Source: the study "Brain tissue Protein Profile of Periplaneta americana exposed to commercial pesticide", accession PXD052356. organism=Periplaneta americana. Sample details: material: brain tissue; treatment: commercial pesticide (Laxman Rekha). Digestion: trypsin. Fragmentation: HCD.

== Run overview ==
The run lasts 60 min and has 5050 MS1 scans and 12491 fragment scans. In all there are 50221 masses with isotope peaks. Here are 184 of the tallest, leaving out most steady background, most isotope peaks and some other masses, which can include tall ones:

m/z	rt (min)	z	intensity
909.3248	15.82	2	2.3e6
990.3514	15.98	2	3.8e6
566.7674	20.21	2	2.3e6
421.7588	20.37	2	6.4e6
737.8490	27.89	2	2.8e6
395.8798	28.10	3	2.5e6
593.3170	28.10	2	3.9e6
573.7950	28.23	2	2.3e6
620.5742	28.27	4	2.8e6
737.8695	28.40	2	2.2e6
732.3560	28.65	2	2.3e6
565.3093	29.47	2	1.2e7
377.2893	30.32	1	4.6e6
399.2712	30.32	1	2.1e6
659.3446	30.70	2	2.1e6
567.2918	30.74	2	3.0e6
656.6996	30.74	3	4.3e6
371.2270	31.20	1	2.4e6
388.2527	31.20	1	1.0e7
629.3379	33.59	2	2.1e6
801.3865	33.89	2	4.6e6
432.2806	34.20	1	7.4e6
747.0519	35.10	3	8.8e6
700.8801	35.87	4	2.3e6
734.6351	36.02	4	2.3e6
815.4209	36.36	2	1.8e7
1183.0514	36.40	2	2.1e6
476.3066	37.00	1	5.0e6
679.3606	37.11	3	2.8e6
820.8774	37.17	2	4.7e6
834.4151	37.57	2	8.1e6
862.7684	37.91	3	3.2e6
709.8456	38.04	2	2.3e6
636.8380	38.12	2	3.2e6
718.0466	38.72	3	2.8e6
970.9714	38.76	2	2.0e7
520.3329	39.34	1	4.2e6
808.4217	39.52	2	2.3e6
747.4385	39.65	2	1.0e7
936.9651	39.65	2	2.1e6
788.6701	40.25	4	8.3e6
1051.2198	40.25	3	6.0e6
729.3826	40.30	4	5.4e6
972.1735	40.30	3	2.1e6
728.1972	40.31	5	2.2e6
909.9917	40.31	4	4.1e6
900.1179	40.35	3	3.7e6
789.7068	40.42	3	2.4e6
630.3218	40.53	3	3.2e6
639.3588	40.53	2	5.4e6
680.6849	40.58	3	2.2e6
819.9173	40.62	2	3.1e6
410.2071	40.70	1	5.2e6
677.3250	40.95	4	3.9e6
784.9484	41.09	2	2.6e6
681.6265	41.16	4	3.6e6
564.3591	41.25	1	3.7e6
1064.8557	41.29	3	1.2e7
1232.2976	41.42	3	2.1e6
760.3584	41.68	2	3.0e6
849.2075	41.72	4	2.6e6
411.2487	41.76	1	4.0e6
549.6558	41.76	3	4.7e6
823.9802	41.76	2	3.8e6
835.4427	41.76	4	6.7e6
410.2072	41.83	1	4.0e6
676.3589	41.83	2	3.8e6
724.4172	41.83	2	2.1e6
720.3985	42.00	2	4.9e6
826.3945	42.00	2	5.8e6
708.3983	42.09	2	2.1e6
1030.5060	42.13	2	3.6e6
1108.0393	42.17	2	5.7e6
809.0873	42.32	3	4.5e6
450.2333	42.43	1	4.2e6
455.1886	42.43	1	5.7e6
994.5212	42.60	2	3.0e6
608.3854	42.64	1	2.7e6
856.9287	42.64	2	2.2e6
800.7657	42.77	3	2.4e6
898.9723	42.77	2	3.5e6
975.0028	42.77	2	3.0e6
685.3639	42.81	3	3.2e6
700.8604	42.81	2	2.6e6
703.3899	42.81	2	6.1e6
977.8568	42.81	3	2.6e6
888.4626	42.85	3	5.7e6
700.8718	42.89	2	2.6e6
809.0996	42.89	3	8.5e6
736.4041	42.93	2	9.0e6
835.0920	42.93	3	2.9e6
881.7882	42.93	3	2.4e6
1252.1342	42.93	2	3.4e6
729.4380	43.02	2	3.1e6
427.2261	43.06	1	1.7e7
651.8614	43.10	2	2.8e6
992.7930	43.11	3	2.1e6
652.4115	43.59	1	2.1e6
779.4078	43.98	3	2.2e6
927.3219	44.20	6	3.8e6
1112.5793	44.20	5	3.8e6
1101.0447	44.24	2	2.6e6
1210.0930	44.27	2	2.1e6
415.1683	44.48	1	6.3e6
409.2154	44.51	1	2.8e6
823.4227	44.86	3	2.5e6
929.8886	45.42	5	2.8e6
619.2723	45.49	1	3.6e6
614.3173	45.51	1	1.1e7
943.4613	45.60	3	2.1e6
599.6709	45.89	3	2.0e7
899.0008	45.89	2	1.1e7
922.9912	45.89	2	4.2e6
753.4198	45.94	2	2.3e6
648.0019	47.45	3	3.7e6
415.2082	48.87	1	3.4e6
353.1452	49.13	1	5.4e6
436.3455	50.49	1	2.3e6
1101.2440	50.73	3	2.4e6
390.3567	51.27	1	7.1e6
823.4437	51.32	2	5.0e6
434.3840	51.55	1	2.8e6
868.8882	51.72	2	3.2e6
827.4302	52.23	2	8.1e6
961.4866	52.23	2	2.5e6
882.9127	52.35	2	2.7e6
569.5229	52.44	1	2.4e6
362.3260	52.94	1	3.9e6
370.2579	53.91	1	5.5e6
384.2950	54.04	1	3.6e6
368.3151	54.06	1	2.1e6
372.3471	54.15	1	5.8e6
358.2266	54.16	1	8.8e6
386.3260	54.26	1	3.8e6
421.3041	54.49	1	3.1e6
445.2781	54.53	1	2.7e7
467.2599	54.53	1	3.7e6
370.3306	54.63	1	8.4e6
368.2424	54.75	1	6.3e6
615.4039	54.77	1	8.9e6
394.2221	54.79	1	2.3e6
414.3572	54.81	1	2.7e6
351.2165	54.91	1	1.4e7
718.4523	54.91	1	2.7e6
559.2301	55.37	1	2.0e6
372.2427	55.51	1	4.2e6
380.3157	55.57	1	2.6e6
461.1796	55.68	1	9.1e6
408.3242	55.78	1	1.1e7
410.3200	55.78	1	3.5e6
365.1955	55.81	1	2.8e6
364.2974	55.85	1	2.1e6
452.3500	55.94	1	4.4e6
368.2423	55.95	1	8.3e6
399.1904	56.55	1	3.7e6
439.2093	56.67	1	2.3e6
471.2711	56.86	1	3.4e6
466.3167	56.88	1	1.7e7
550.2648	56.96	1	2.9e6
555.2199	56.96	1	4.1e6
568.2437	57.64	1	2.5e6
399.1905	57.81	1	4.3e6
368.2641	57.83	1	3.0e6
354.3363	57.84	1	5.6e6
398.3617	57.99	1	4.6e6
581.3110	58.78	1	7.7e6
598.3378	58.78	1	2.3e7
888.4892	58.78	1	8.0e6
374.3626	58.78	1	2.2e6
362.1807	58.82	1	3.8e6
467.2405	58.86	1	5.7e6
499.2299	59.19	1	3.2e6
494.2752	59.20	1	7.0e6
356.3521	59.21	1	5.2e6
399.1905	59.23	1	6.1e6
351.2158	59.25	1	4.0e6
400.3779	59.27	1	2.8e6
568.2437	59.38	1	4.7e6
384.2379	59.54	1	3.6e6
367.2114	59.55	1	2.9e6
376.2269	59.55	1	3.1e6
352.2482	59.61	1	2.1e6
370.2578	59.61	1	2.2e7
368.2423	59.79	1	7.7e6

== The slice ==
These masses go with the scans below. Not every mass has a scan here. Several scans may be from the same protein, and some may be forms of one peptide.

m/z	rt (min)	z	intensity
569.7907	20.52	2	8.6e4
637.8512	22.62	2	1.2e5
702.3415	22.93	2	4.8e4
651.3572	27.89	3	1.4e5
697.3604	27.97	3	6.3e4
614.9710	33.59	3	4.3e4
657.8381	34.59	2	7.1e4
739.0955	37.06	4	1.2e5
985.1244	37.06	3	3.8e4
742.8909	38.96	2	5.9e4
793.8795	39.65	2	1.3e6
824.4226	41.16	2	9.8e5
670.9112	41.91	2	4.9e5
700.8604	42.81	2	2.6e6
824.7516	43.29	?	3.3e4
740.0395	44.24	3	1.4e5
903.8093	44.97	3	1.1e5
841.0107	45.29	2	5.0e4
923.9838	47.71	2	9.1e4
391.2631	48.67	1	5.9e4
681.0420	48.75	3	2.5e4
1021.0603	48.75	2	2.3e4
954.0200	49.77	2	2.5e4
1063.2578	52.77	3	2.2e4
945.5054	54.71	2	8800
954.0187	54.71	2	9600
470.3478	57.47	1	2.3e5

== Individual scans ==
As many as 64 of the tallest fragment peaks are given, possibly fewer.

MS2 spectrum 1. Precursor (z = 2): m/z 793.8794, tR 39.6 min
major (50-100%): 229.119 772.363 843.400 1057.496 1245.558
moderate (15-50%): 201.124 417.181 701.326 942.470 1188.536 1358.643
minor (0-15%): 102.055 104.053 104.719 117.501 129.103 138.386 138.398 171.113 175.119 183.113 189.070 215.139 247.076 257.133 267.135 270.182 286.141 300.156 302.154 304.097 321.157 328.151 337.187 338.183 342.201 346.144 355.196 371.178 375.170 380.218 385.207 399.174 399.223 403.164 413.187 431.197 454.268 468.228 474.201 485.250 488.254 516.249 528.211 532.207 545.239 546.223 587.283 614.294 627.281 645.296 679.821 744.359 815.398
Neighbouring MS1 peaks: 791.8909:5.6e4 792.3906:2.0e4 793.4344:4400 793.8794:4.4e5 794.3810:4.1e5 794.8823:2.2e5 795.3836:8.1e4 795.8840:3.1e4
Fragment assignments: 102.06 immonium E, 104.05 immonium M, 171.11 internal-IG, 175.12 y1, 189.07 internal-GM, 201.12 a2, 229.12 b2, 247.08 internal-MD, 286.14 internal-DVA, 300.16 internal-EIG, 302.15 internal-IGM, 304.10 internal-GMD, 321.16 y2-17, 338.18 y2, 342.20 b3, 346.14 internal-MDV, 399.22 b4, 403.16 internal-GMDV, 417.18 internal-IGMD, 431.20 internal-EIGM, 468.23 y3-17, 485.25 y3, 614.29 y4, 627.28 b6-18, 645.30 b6, 679.82 y12^2, 701.33 y5, 744.36 b7, 772.36 y6, 815.40 b8, 843.40 y7, 942.47 y8, 1057.50 y9, 1188.54 y10, 1245.56 y11, 1358.64 y12
Ranked matches:
1. VEIGMDVAASEFYR (almost certain)
From: Enolase (A0A2P0XIF0)

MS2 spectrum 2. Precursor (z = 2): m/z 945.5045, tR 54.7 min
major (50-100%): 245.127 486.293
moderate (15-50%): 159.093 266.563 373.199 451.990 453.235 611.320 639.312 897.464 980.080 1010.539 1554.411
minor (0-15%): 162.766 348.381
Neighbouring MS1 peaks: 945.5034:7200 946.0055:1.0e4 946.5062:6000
Fragment assignments: 159.09 immonium W, 245.13 internal-FP, 453.24 b4, 486.29 y4, 611.32 a5, 639.31 b5, 897.46 y7, 1010.54 y8
Ranked matches:
1. [Gln->pyro-Glu]-QLLDWLQIYTFPLEK (highly likely)
From: Amidohydrolase-related domain-containing protein (ANN_01836, A0ABQ8TWE7)

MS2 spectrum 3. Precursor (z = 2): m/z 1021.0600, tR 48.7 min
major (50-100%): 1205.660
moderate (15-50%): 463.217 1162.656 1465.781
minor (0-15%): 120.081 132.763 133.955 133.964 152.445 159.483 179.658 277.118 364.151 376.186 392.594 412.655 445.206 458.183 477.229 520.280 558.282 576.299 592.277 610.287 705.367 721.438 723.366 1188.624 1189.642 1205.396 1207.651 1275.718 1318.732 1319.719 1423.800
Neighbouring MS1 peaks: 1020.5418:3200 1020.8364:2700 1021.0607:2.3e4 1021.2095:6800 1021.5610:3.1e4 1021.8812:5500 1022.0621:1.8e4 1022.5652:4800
Fragment assignments: 120.08 immonium F, 277.12 internal-FE, 376.19 internal-FEV, 463.22 internal-SFEV, 477.23 b4, 520.28 y4, 558.28 b5-18, 576.30 b5, 705.37 b6-18, 723.37 b6, 1188.62 y10-17, 1205.66 y10, 1318.73 y11, 1465.78 y12
Ranked matches:
1. ISFEVFLPIYQAISK[Carbamyl]SR (about even)
From: EF-hand domain-containing protein (ANN_07993, A0ABQ8T1R2), if the peptide is right

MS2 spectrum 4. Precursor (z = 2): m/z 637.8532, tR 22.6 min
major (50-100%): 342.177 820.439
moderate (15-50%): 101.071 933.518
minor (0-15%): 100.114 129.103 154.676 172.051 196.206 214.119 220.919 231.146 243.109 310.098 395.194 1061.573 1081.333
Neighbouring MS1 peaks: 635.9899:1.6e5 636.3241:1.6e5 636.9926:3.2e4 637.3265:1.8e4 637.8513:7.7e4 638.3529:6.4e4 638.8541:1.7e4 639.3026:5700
Fragment assignments: 101.07 immonium Q, 129.10 y1-18, 214.12 b2, 243.11 internal-NQ, 342.18 b3, 820.44 y8, 933.52 y9, 1061.57 y10
Ranked matches:
1. VNQIGSVTESIK (highly likely)
From: Enolase (A0A2P0XIF0)

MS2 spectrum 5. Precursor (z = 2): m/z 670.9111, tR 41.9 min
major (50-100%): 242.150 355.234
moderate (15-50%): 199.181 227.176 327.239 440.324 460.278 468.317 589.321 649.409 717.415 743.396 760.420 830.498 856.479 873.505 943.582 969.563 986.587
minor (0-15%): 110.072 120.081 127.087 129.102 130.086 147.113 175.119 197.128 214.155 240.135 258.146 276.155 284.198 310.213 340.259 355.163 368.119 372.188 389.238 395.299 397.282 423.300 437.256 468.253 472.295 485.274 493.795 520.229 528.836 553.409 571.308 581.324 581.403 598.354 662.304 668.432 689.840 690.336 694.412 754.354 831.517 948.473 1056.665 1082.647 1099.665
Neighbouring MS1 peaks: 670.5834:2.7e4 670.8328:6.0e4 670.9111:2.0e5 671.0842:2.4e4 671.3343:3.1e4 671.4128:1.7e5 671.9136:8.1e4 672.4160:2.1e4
Fragment assignments: 129.10 y1-18, 130.09 y1-17, 147.11 y1, 199.18 internal-LL-28, 214.16 a3, 227.18 internal-LL, 242.15 b3, 258.15 y2-18, 276.16 y2, 284.20 internal-GLL, 327.24 a4, 340.26 internal-LLL, 355.23 b4, 372.19 internal-K[Carbamyl]EA, 389.24 y3, 397.28 internal-GLLL, 437.26 y7^2, 440.32 a5, 460.28 y4, 468.32 b5, 485.27 internal-IK[Carbamyl]EA, 493.80 y8^2, 553.41 a6, 571.31 y5-18, 581.40 b6, 589.32 y5, 743.40 y6-17, 760.42 y6, 856.48 y7-17, 873.51 y7, 969.56 y8-17, 986.59 y8, 1082.65 y9-17, 1099.67 y9
Ranked matches:
1. AGLLLIK[Carbamyl]EAIEK (highly likely)
From: Enolase (A0A2P0XIF0)

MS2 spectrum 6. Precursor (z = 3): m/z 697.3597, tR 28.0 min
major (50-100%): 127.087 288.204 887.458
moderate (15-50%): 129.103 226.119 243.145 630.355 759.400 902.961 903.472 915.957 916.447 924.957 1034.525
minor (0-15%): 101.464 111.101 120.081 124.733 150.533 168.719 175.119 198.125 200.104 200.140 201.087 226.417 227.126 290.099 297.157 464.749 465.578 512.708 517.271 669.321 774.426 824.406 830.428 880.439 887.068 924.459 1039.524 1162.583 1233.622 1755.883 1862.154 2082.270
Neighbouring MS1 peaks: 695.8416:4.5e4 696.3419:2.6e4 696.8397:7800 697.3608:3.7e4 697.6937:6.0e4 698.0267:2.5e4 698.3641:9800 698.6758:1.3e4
Fragment assignments: none
Ranked matches: no peptide assigned

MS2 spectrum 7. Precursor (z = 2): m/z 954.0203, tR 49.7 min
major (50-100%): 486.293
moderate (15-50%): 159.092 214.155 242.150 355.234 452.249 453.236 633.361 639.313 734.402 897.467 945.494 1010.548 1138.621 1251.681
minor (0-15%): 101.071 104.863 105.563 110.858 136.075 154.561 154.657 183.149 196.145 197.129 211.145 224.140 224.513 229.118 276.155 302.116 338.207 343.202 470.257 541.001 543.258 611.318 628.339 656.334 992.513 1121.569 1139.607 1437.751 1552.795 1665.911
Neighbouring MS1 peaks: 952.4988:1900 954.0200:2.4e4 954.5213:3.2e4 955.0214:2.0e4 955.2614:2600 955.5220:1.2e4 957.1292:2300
Against scan 2, this peptide measures about 17.03 Da heavier. The peaks in common include that scan's y4. Shifted by that mass: scan 2's b4 to 470.26, b5 to 656.33.
Fragment assignments: 101.07 a1, 136.08 immonium Y, 159.09 immonium W, 183.15 internal-PL-28, 211.15 internal-PL, 214.16 a2, 224.14 b2-18, 229.12 internal-LD, 242.15 b2, 276.16 y2, 338.21 b3-17, 355.23 b3, 452.25 b4-18, 453.24 b4-17, 470.26 b4, 486.29 y4, 628.34 a5, 633.36 y5, 639.31 b5-17, 656.33 b5, 734.40 y6, 897.47 b7, 945.49 p-17^2, 1010.55 b8, 1121.57 y9-17, 1138.62 y9, 1251.68 y10, 1437.75 y11, 1552.80 y12, 1665.91 y13
Ranked matches:
1. QLLDWLQIYTFPLEK (almost certain)
From: Amidohydrolase-related domain-containing protein (ANN_01836, A0ABQ8TWE7)

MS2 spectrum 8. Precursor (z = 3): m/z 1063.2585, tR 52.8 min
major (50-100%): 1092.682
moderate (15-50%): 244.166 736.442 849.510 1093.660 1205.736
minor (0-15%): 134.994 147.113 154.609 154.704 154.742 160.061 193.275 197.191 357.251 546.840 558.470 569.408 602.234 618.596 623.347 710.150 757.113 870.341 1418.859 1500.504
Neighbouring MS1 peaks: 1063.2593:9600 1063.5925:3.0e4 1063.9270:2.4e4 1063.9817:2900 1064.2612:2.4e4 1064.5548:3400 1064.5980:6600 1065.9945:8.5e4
Fragment assignments: none
Ranked matches: no reliable match

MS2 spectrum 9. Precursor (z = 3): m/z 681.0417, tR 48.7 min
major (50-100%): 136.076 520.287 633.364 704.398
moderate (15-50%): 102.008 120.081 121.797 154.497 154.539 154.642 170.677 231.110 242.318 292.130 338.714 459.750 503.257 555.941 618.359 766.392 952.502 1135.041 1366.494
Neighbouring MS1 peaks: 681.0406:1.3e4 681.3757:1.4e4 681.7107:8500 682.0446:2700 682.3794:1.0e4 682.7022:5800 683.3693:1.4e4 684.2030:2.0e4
Fragment assignments: 120.08 immonium F, 136.08 immonium Y, 292.13 internal-YQ, 503.26 y4-17, 520.29 y4, 633.36 y5, 704.40 y6
Ranked matches:
1. ISFEVFLPIYQAISK[Carbamyl]SR (about even)
From: EF-hand domain-containing protein (ANN_07993, A0ABQ8T1R2), if the peptide is right

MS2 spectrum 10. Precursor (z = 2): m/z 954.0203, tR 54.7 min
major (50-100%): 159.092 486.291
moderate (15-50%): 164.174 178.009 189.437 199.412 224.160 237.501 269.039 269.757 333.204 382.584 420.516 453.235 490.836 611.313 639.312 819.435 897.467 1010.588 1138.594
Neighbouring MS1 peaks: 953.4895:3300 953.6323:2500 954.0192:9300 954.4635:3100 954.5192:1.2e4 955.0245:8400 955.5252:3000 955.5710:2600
Fragment assignments: 159.09 immonium W, 453.24 b4-17, 486.29 y4, 639.31 b5-17, 897.47 b7, 1138.59 y9
Ranked matches:
1. QLLDWLQIYTFPLEK (about even)
From: Amidohydrolase-related domain-containing protein (ANN_01836, A0ABQ8TWE7), if the peptide is right

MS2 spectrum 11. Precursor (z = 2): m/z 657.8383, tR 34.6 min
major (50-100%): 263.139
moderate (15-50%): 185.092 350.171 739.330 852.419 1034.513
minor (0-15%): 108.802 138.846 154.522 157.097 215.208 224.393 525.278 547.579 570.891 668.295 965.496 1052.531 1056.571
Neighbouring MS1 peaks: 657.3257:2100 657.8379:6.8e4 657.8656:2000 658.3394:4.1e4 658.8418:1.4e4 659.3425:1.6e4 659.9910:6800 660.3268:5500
Fragment assignments: 157.10 internal-SP-28, 185.09 internal-SP, 263.14 y2, 350.17 y3, 668.30 b6, 739.33 b7, 852.42 b8, 965.50 b9, 1034.51 b10-18, 1052.53 b10
Ranked matches:
1. VQTSHDALISPF (highly likely)
From: Uncharacterized protein (ANN_25590, A0ABQ8S1N6)

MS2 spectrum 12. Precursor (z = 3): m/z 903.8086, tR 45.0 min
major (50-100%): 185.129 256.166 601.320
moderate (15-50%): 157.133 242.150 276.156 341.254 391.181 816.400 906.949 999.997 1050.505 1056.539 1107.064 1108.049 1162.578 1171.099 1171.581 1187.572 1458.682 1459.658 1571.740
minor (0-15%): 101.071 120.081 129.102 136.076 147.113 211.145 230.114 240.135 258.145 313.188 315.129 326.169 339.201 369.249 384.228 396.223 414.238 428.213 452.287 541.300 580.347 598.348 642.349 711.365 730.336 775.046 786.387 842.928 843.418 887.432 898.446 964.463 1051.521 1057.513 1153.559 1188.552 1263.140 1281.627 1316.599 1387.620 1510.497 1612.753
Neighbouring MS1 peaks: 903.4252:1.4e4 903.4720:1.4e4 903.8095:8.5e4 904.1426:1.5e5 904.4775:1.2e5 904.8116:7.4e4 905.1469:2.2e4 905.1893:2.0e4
Fragment assignments: 101.07 immonium Q, 129.10 y1-18, 136.08 immonium Y, 147.11 y1, 157.13 a2, 185.13 b2, 211.15 internal-PI, 230.11 internal-QT, 242.15 internal-LQ, 256.17 b3, 258.15 y2-18, 276.16 y2, 313.19 internal-ALQ, 315.13 internal-ADQ, 326.17 internal-PID, 339.20 internal-QPI, 341.25 a4, 369.25 b4, 391.18 y3, 428.21 internal-LADQ, 580.35 b6-18, 598.35 b6, 601.32 y5, 711.37 y6-18, 786.39 y14^2, 816.40 y7, 842.93 y15^2, 887.43 y8, 898.45 y16-17^2, 906.95 y16^2, 964.46 y17^2, 1000.00 y18^2, 1050.51 y9, 1056.54 y19^2, 1107.06 y20^2, 1162.58 y21-17^2, 1171.10 y21^2, 1187.57 y10, 1263.14 y23^2, 1316.60 y11, 1458.68 y13, 1571.74 y14
Ranked matches:
1. IAALQTLADQLIAAEHYASQPIDEK (almost certain)
From: Per a allergen (ANN_13059, A0ABQ8TJC0)

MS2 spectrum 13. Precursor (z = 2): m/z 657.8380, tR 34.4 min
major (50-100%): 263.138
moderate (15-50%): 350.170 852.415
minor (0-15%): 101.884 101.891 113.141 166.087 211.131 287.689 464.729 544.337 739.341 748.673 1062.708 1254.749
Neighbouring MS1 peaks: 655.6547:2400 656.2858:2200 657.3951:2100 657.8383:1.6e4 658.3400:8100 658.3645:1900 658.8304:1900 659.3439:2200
Same precursor as scan 11 and at about the same time. Shared peaks include that scan's b7, b8, y2 and y3.
Fragment assignments: 166.09 y1, 263.14 y2, 350.17 y3, 739.34 b7, 852.42 b8
Ranked matches:
1. VQTSHDALISPF (highly likely)
From: Uncharacterized protein (ANN_25590, A0ABQ8S1N6)

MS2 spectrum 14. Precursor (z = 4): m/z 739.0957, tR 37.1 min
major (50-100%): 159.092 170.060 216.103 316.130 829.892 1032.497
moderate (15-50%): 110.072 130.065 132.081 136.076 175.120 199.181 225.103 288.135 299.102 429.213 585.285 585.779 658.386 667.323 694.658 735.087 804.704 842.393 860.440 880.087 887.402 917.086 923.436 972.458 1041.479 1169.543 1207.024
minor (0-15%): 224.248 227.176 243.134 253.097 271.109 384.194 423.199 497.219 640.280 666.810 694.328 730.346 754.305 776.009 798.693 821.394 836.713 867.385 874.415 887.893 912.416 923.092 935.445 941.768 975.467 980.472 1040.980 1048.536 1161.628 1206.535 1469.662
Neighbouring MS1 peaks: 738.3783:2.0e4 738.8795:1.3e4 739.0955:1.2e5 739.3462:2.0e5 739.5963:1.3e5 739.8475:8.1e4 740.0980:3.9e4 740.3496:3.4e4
Fragment assignments: 110.07 immonium H, 136.08 immonium Y, 159.09 immonium W, 175.12 y1, 199.18 internal-II-28, 227.18 internal-II, 243.13 internal-EI, 288.14 a2, 316.13 b2, 423.20 internal-HGID, 429.21 b3, 585.29 y10^2, 658.39 y5, 666.81 y11^2, 694.33 y19^3, 804.70 y22^3, 821.39 y15-17^2, 829.89 y15^2, 842.39 y23^3, 860.44 y7, 880.09 y24^3, 887.40 y16^2, 923.09 y25^3, 935.45 y17-17^2, 972.46 y18^2, 975.47 y8, 1032.50 y9, 1040.98 y19^2, 1041.48 y19^2 13C, 1169.54 y10, 1206.54 y22^2
Ranked matches:
1. WEIISDEHGIDPTGAYHGDSDLQLER (almost certain)
From: Tubulin beta chain (ANN_24218, A0ABQ8S2H1)

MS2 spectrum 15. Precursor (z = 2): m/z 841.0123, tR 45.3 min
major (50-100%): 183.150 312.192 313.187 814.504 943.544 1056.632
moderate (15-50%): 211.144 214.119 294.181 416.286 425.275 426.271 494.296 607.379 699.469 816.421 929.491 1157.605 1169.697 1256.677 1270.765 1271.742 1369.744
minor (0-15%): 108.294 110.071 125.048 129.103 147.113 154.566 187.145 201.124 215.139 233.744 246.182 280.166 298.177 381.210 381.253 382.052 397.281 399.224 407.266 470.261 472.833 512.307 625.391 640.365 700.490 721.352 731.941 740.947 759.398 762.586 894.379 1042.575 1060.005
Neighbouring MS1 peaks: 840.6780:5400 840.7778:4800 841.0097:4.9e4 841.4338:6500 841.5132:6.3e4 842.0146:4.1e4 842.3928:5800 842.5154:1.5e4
Fragment assignments: 129.10 y1-18, 147.11 y1, 183.15 internal-PL-28, 187.15 internal-LT-28, 201.12 b2, 211.14 internal-PL, 215.14 internal-LT, 246.18 y2, 280.17 b3-18, 294.18 internal-PLT-18, 298.18 b3, 312.19 internal-PLT, 397.28 internal-LIAV, 399.22 internal-SPLT, 416.29 y4, 425.28 internal-PLTI, 494.30 b5-18, 512.31 b5, 607.38 b6-18, 625.39 b6, 699.47 y7, 731.94 y14-18^2, 740.95 y14^2, 814.50 y8, 943.54 y9, 1056.63 y10, 1169.70 y11, 1270.77 y12
Ranked matches:
1. ISPLTIIEN[Deamidated]GLIAVVK (almost certain)
From: Amidohydrolase-related domain-containing protein (ANN_01836, A0ABQ8TWE7)

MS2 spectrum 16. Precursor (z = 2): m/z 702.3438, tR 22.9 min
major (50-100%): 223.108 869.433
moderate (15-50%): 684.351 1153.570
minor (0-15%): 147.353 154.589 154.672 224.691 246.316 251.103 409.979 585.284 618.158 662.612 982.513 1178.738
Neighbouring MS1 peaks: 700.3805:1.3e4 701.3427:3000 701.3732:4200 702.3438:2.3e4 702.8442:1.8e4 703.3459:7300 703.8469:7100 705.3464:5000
Fragment assignments: 223.11 a2, 251.10 b2, 585.28 y5, 684.35 y6, 869.43 y8, 982.51 y9, 1153.57 y11
Ranked matches:
1. SYGNLGQVSTYSK (highly likely)
From: Uncharacterized protein (ANN_16827, A0ABQ8STC0)

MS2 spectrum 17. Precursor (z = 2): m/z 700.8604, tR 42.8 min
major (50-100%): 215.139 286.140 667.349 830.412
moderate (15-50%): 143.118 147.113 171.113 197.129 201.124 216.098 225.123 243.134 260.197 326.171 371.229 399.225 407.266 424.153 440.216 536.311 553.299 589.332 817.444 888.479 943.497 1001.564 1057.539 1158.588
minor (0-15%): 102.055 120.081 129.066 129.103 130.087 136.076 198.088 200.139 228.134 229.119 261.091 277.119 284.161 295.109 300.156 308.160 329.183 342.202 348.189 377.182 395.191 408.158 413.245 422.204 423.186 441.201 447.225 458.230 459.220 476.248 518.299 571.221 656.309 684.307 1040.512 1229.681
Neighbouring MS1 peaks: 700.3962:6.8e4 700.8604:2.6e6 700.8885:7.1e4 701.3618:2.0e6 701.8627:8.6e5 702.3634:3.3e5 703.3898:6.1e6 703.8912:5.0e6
Fragment assignments: 102.06 a1, 120.08 immonium F, 129.10 y1-18, 130.09 y1-17, 136.08 immonium Y, 147.11 y1, 198.09 internal-TN-18, 200.14 internal-NL-28, 215.14 a2, 216.10 internal-TN, 225.12 b2-18, 228.13 internal-NL, 243.13 b2, 260.20 y2, 261.09 internal-ME, 277.12 internal-EF, 295.11 internal-YM, 326.17 b3-18, 329.18 internal-LTN, 407.27 y3, 408.16 internal-MEF, 424.15 internal-YME, 440.22 b4-18, 441.20 b4-17, 458.23 b4, 518.30 y4-18, 536.31 y4, 553.30 b5-18, 571.22 internal-YMEF, 667.35 y5, 830.41 y6, 943.50 y7, 1040.51 y8-17, 1057.54 y8, 1158.59 y9
Ranked matches:
1. ELTNLYMEFIK (almost certain)
From: Enolase (A0A2P0XIF0)

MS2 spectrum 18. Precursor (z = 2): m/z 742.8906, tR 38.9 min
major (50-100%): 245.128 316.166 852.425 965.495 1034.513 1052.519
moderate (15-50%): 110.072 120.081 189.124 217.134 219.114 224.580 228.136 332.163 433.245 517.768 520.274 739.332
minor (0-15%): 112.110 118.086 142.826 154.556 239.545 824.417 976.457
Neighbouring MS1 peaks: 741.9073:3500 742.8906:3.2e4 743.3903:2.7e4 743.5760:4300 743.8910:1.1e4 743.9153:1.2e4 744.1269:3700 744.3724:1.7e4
Compared with scan 11, this peptide measures about 170.10 Da heavier. Shared peaks include scan 11's b7, b8, b9 and b10. Shifted by that mass: scan 11's y2 to 433.25 (y4 here), y3 to 520.27 (y5 here).
Fragment assignments: 110.07 immonium H, 118.09 y1, 120.08 immonium F, 189.12 y2, 217.13 internal-PF-28, 219.11 internal-FA, 228.14 b2, 245.13 internal-PF, 316.17 internal-PFA, 332.16 internal-SPF, 433.25 y4, 517.77 b10-18^2, 520.27 y5, 739.33 b7, 852.43 b8, 965.50 b9, 1034.51 b10-18, 1052.52 b10
Ranked matches:
1. VQTSHDALISPFAV (almost certain)
From: Uncharacterized protein (ANN_25590, A0ABQ8S1N6)

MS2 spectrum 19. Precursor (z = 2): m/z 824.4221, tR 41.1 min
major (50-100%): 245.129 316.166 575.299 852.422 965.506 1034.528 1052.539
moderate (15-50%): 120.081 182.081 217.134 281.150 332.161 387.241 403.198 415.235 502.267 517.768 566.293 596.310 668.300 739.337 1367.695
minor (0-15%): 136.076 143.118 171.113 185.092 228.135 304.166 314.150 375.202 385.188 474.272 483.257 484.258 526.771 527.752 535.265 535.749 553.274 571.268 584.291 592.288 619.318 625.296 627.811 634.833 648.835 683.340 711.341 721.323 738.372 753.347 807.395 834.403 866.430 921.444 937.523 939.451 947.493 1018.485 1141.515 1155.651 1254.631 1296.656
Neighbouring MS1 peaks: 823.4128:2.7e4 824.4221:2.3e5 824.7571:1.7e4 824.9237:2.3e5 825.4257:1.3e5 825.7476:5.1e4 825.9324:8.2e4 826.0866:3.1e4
Relative to scan 18, the neutral mass is about 163.06 Da heavier. Recurring here: that scan's b2, b7, b8, b9 and b10. Moved by the same mass: scan 18's y1 to 281.15 (y2 here), y4 to 596.31 (y5 here), y5 to 683.34 (y6 here).
Fragment assignments: 120.08 immonium F, 136.08 immonium Y, 143.12 internal-AV-28, 171.11 internal-AV, 182.08 y1, 185.09 internal-SP, 217.13 internal-PF-28, 228.14 b2, 245.13 internal-PF, 281.15 y2, 314.15 internal-SPF-18, 316.17 internal-PFA, 332.16 internal-SPF, 403.20 internal-SPFA, 415.24 internal-PFAV, 483.26 b9^2, 517.77 b10-18^2, 526.77 b10^2, 535.27 b5-18, 553.27 b5, 566.29 b11-18^2, 575.30 b11^2, 596.31 y5, 648.84 b12^2, 668.30 b6, 683.34 y6, 711.34 a7, 721.32 b7-18, 739.34 b7, 834.40 b8-18, 852.42 b8, 947.49 b9-18, 965.51 b9, 1034.53 b10-18, 1052.54 b10, 1296.66 b12, 1367.70 b13
Ranked matches:
1. VQTSHDALISPFAVY (almost certain)
From: Uncharacterized protein (ANN_25590, A0ABQ8S1N6)

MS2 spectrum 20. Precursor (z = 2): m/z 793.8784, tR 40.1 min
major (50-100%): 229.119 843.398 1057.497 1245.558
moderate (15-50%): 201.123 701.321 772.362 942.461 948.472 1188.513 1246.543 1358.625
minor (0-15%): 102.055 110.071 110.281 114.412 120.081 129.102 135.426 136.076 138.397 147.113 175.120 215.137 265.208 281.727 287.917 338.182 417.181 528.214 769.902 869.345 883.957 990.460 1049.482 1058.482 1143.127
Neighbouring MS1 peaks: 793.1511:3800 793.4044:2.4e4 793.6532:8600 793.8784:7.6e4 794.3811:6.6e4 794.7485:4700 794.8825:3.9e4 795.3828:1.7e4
The same precursor as scan 1 and at about the same time. Recurring here: that scan's y5, y6, y7, y8, y9, y10, y11 and y12.
Fragment assignments: 102.06 immonium E, 120.08 immonium F, 136.08 immonium Y, 175.12 y1, 201.12 a2, 229.12 b2, 338.18 y2, 417.18 internal-IGMD, 701.32 y5, 772.36 y6, 843.40 y7, 942.46 y8, 1057.50 y9, 1188.51 y10, 1245.56 y11, 1358.63 y12
Ranked matches:
1. VEIGMDVAASEFYR (almost certain)
From: Enolase (A0A2P0XIF0)

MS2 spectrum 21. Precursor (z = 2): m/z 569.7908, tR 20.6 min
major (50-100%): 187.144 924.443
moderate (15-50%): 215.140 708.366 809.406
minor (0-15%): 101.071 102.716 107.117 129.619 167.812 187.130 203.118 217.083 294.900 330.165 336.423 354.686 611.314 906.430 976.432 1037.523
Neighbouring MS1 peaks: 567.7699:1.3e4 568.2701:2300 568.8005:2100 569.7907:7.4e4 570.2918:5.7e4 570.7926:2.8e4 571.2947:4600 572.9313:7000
Fragment assignments: 187.14 a2, 215.14 b2, 217.08 internal-DT, 330.17 b3, 354.69 y6^2, 611.31 y5, 708.37 y6, 809.41 y7, 906.43 y8-18, 924.44 y8, 1037.52 y9
Ranked matches:
1. TIDTPYSSVR (almost certain)
From: Uncharacterized protein (ANN_16827, A0ABQ8STC0)

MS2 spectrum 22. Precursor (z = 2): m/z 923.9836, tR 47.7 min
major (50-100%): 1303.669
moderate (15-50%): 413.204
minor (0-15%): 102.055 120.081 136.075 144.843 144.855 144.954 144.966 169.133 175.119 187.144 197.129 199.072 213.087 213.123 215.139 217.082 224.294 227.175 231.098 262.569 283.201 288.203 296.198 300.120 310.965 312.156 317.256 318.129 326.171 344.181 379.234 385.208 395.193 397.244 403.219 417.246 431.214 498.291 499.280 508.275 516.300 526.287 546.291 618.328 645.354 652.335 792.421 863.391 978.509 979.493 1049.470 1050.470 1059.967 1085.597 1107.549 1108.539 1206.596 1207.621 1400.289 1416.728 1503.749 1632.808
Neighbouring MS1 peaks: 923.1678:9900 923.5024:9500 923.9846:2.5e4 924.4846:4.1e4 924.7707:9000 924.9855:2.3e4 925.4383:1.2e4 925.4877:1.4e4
Fragment assignments: 102.06 immonium E, 120.08 immonium F, 175.12 y1, 187.14 a2, 197.13 b2-18, 199.07 internal-ES-18, 213.09 internal-TE-18, 215.14 b2, 217.08 internal-ES, 231.10 internal-TE, 288.20 y2, 300.12 internal-TES-18, 318.13 internal-TES, 326.17 b3-18, 344.18 b3, 397.24 internal-SLPV, 403.22 a4, 413.20 b4-18, 417.25 y3, 431.21 b4, 526.29 b5-18, 546.29 y4, 645.35 y5, 652.34 y10^2, 792.42 y6, 978.51 y7, 1107.55 y8, 1206.60 y9, 1303.67 y10, 1416.73 y11, 1632.81 y13
Ranked matches:
1. ITESLPVEWFVEELR (almost certain)
From: Allatotropin (ANN_23934, A0ABQ8S1Z4)

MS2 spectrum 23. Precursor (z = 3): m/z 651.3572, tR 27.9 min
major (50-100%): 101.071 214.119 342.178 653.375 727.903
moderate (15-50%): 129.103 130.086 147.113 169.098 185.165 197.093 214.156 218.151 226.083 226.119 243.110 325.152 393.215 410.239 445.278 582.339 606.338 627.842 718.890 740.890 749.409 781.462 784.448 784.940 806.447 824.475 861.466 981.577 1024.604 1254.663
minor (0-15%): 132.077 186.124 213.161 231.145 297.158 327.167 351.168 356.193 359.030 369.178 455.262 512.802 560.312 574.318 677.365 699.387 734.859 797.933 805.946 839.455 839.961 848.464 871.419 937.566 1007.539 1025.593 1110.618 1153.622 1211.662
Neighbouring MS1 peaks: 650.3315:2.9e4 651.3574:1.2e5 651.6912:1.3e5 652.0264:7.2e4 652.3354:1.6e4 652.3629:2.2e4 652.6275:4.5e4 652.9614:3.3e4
Fragment assignments: 101.07 immonium Q, 129.10 y1-18, 130.09 y1-17, 147.11 y1, 186.12 a2, 197.09 b2-17, 214.12 b2, 218.15 y2, 243.11 internal-NQ, 325.15 b3-17, 342.18 b3, 356.19 internal-NQI, 445.28 y4, 455.26 b4, 512.80 y9^2, 582.34 y5, 627.84 y11^2, 653.38 y6, 677.37 y12^2, 740.89 y14-17^2, 749.41 y14^2, 805.95 y15^2, 824.48 y7, 861.47 y16-17^2, 937.57 y8, 1024.60 y9, 1153.62 y10, 1254.66 y11
Ranked matches:
1. VNQIGSVTESIK[Carbamyl]AHNLAK (highly likely)
From: Enolase (A0A2P0XIF0)

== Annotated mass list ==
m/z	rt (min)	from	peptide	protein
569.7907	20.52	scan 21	TIDTPYSSVR	Uncharacterized protein (A0ABQ8STC0)
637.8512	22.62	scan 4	VNQIGSVTESIK	Enolase (A0A2P0XIF0)
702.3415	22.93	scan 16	SYGNLGQVSTYSK	Uncharacterized protein (A0ABQ8STC0)
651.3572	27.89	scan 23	VNQIGSVTESIK[Carbamyl]AHNLAK	Enolase (A0A2P0XIF0)
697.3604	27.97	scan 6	no label	-
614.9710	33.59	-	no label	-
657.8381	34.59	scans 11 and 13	VQTSHDALISPF	Uncharacterized protein (A0ABQ8S1N6)
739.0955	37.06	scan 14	WEIISDEHGIDPTGAYHGDSDLQLER	Tubulin beta chain (A0ABQ8S2H1)
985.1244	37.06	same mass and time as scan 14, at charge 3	WEIISDEHGIDPTGAYHGDSDLQLER	Tubulin beta chain (A0ABQ8S2H1)
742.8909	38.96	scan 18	VQTSHDALISPFAV	Uncharacterized protein (A0ABQ8S1N6)
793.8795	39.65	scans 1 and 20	VEIGMDVAASEFYR	Enolase (A0A2P0XIF0)
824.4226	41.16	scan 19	VQTSHDALISPFAVY	Uncharacterized protein (A0ABQ8S1N6)
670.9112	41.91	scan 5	AGLLLIK[Carbamyl]EAIEK	Enolase (A0A2P0XIF0)
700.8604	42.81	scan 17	ELTNLYMEFIK	Enolase (A0A2P0XIF0)
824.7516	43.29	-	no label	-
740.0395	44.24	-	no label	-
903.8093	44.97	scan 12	IAALQTLADQLIAAEHYASQPIDEK	Per a allergen (A0ABQ8TJC0)
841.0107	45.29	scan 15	ISPLTIIEN[Deamidated]GLIAVVK	Amidohydrolase-related domain-containing protein (A0ABQ8TWE7)
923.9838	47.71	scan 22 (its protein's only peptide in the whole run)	ITESLPVEWFVEELR	Allatotropin (A0ABQ8S1Z4) (rests on one peptide)
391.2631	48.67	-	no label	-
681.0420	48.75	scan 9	ISFEVFLPIYQAISK[Carbamyl]SR (only a guess)	EF-hand domain-containing protein (A0ABQ8T1R2), if the peptide is right
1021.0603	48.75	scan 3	ISFEVFLPIYQAISK[Carbamyl]SR (only a guess)	EF-hand domain-containing protein (A0ABQ8T1R2), if the peptide is right
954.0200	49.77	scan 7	QLLDWLQIYTFPLEK	Amidohydrolase-related domain-containing protein (A0ABQ8TWE7)
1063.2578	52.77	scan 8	no label	-
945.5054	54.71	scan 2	[Gln->pyro-Glu]-QLLDWLQIYTFPLEK	Amidohydrolase-related domain-containing protein (A0ABQ8TWE7)
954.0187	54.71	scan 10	QLLDWLQIYTFPLEK (uncertain)	Amidohydrolase-related domain-containing protein (A0ABQ8TWE7), if the peptide is right
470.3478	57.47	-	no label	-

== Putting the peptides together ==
- Scans 1, 4, 5, 17, 20 and 23: 5 peptides of Enolase (A0A2P0XIF0). These scans cover residues 222-233, 240-253, 276-286 and 345-362 of its 433 residues.
- Scans 2, 7 and 15: 2 peptides of Amidohydrolase-related domain-containing protein (ANN_01836, A0ABQ8TWE7). These scans cover residues 43-58 and 118-132 of its 354 residues. Scan 10 may belong here too.
- Scans 11, 13, 18 and 19: 3 peptides of Uncharacterized protein (ANN_25590, A0ABQ8S1N6). These scans cover residues 153-167 of its 167 residues.
- Scans 16 and 21: 2 peptides of Uncharacterized protein (ANN_16827, A0ABQ8STC0). These scans cover residues 107-129 of its 235 residues.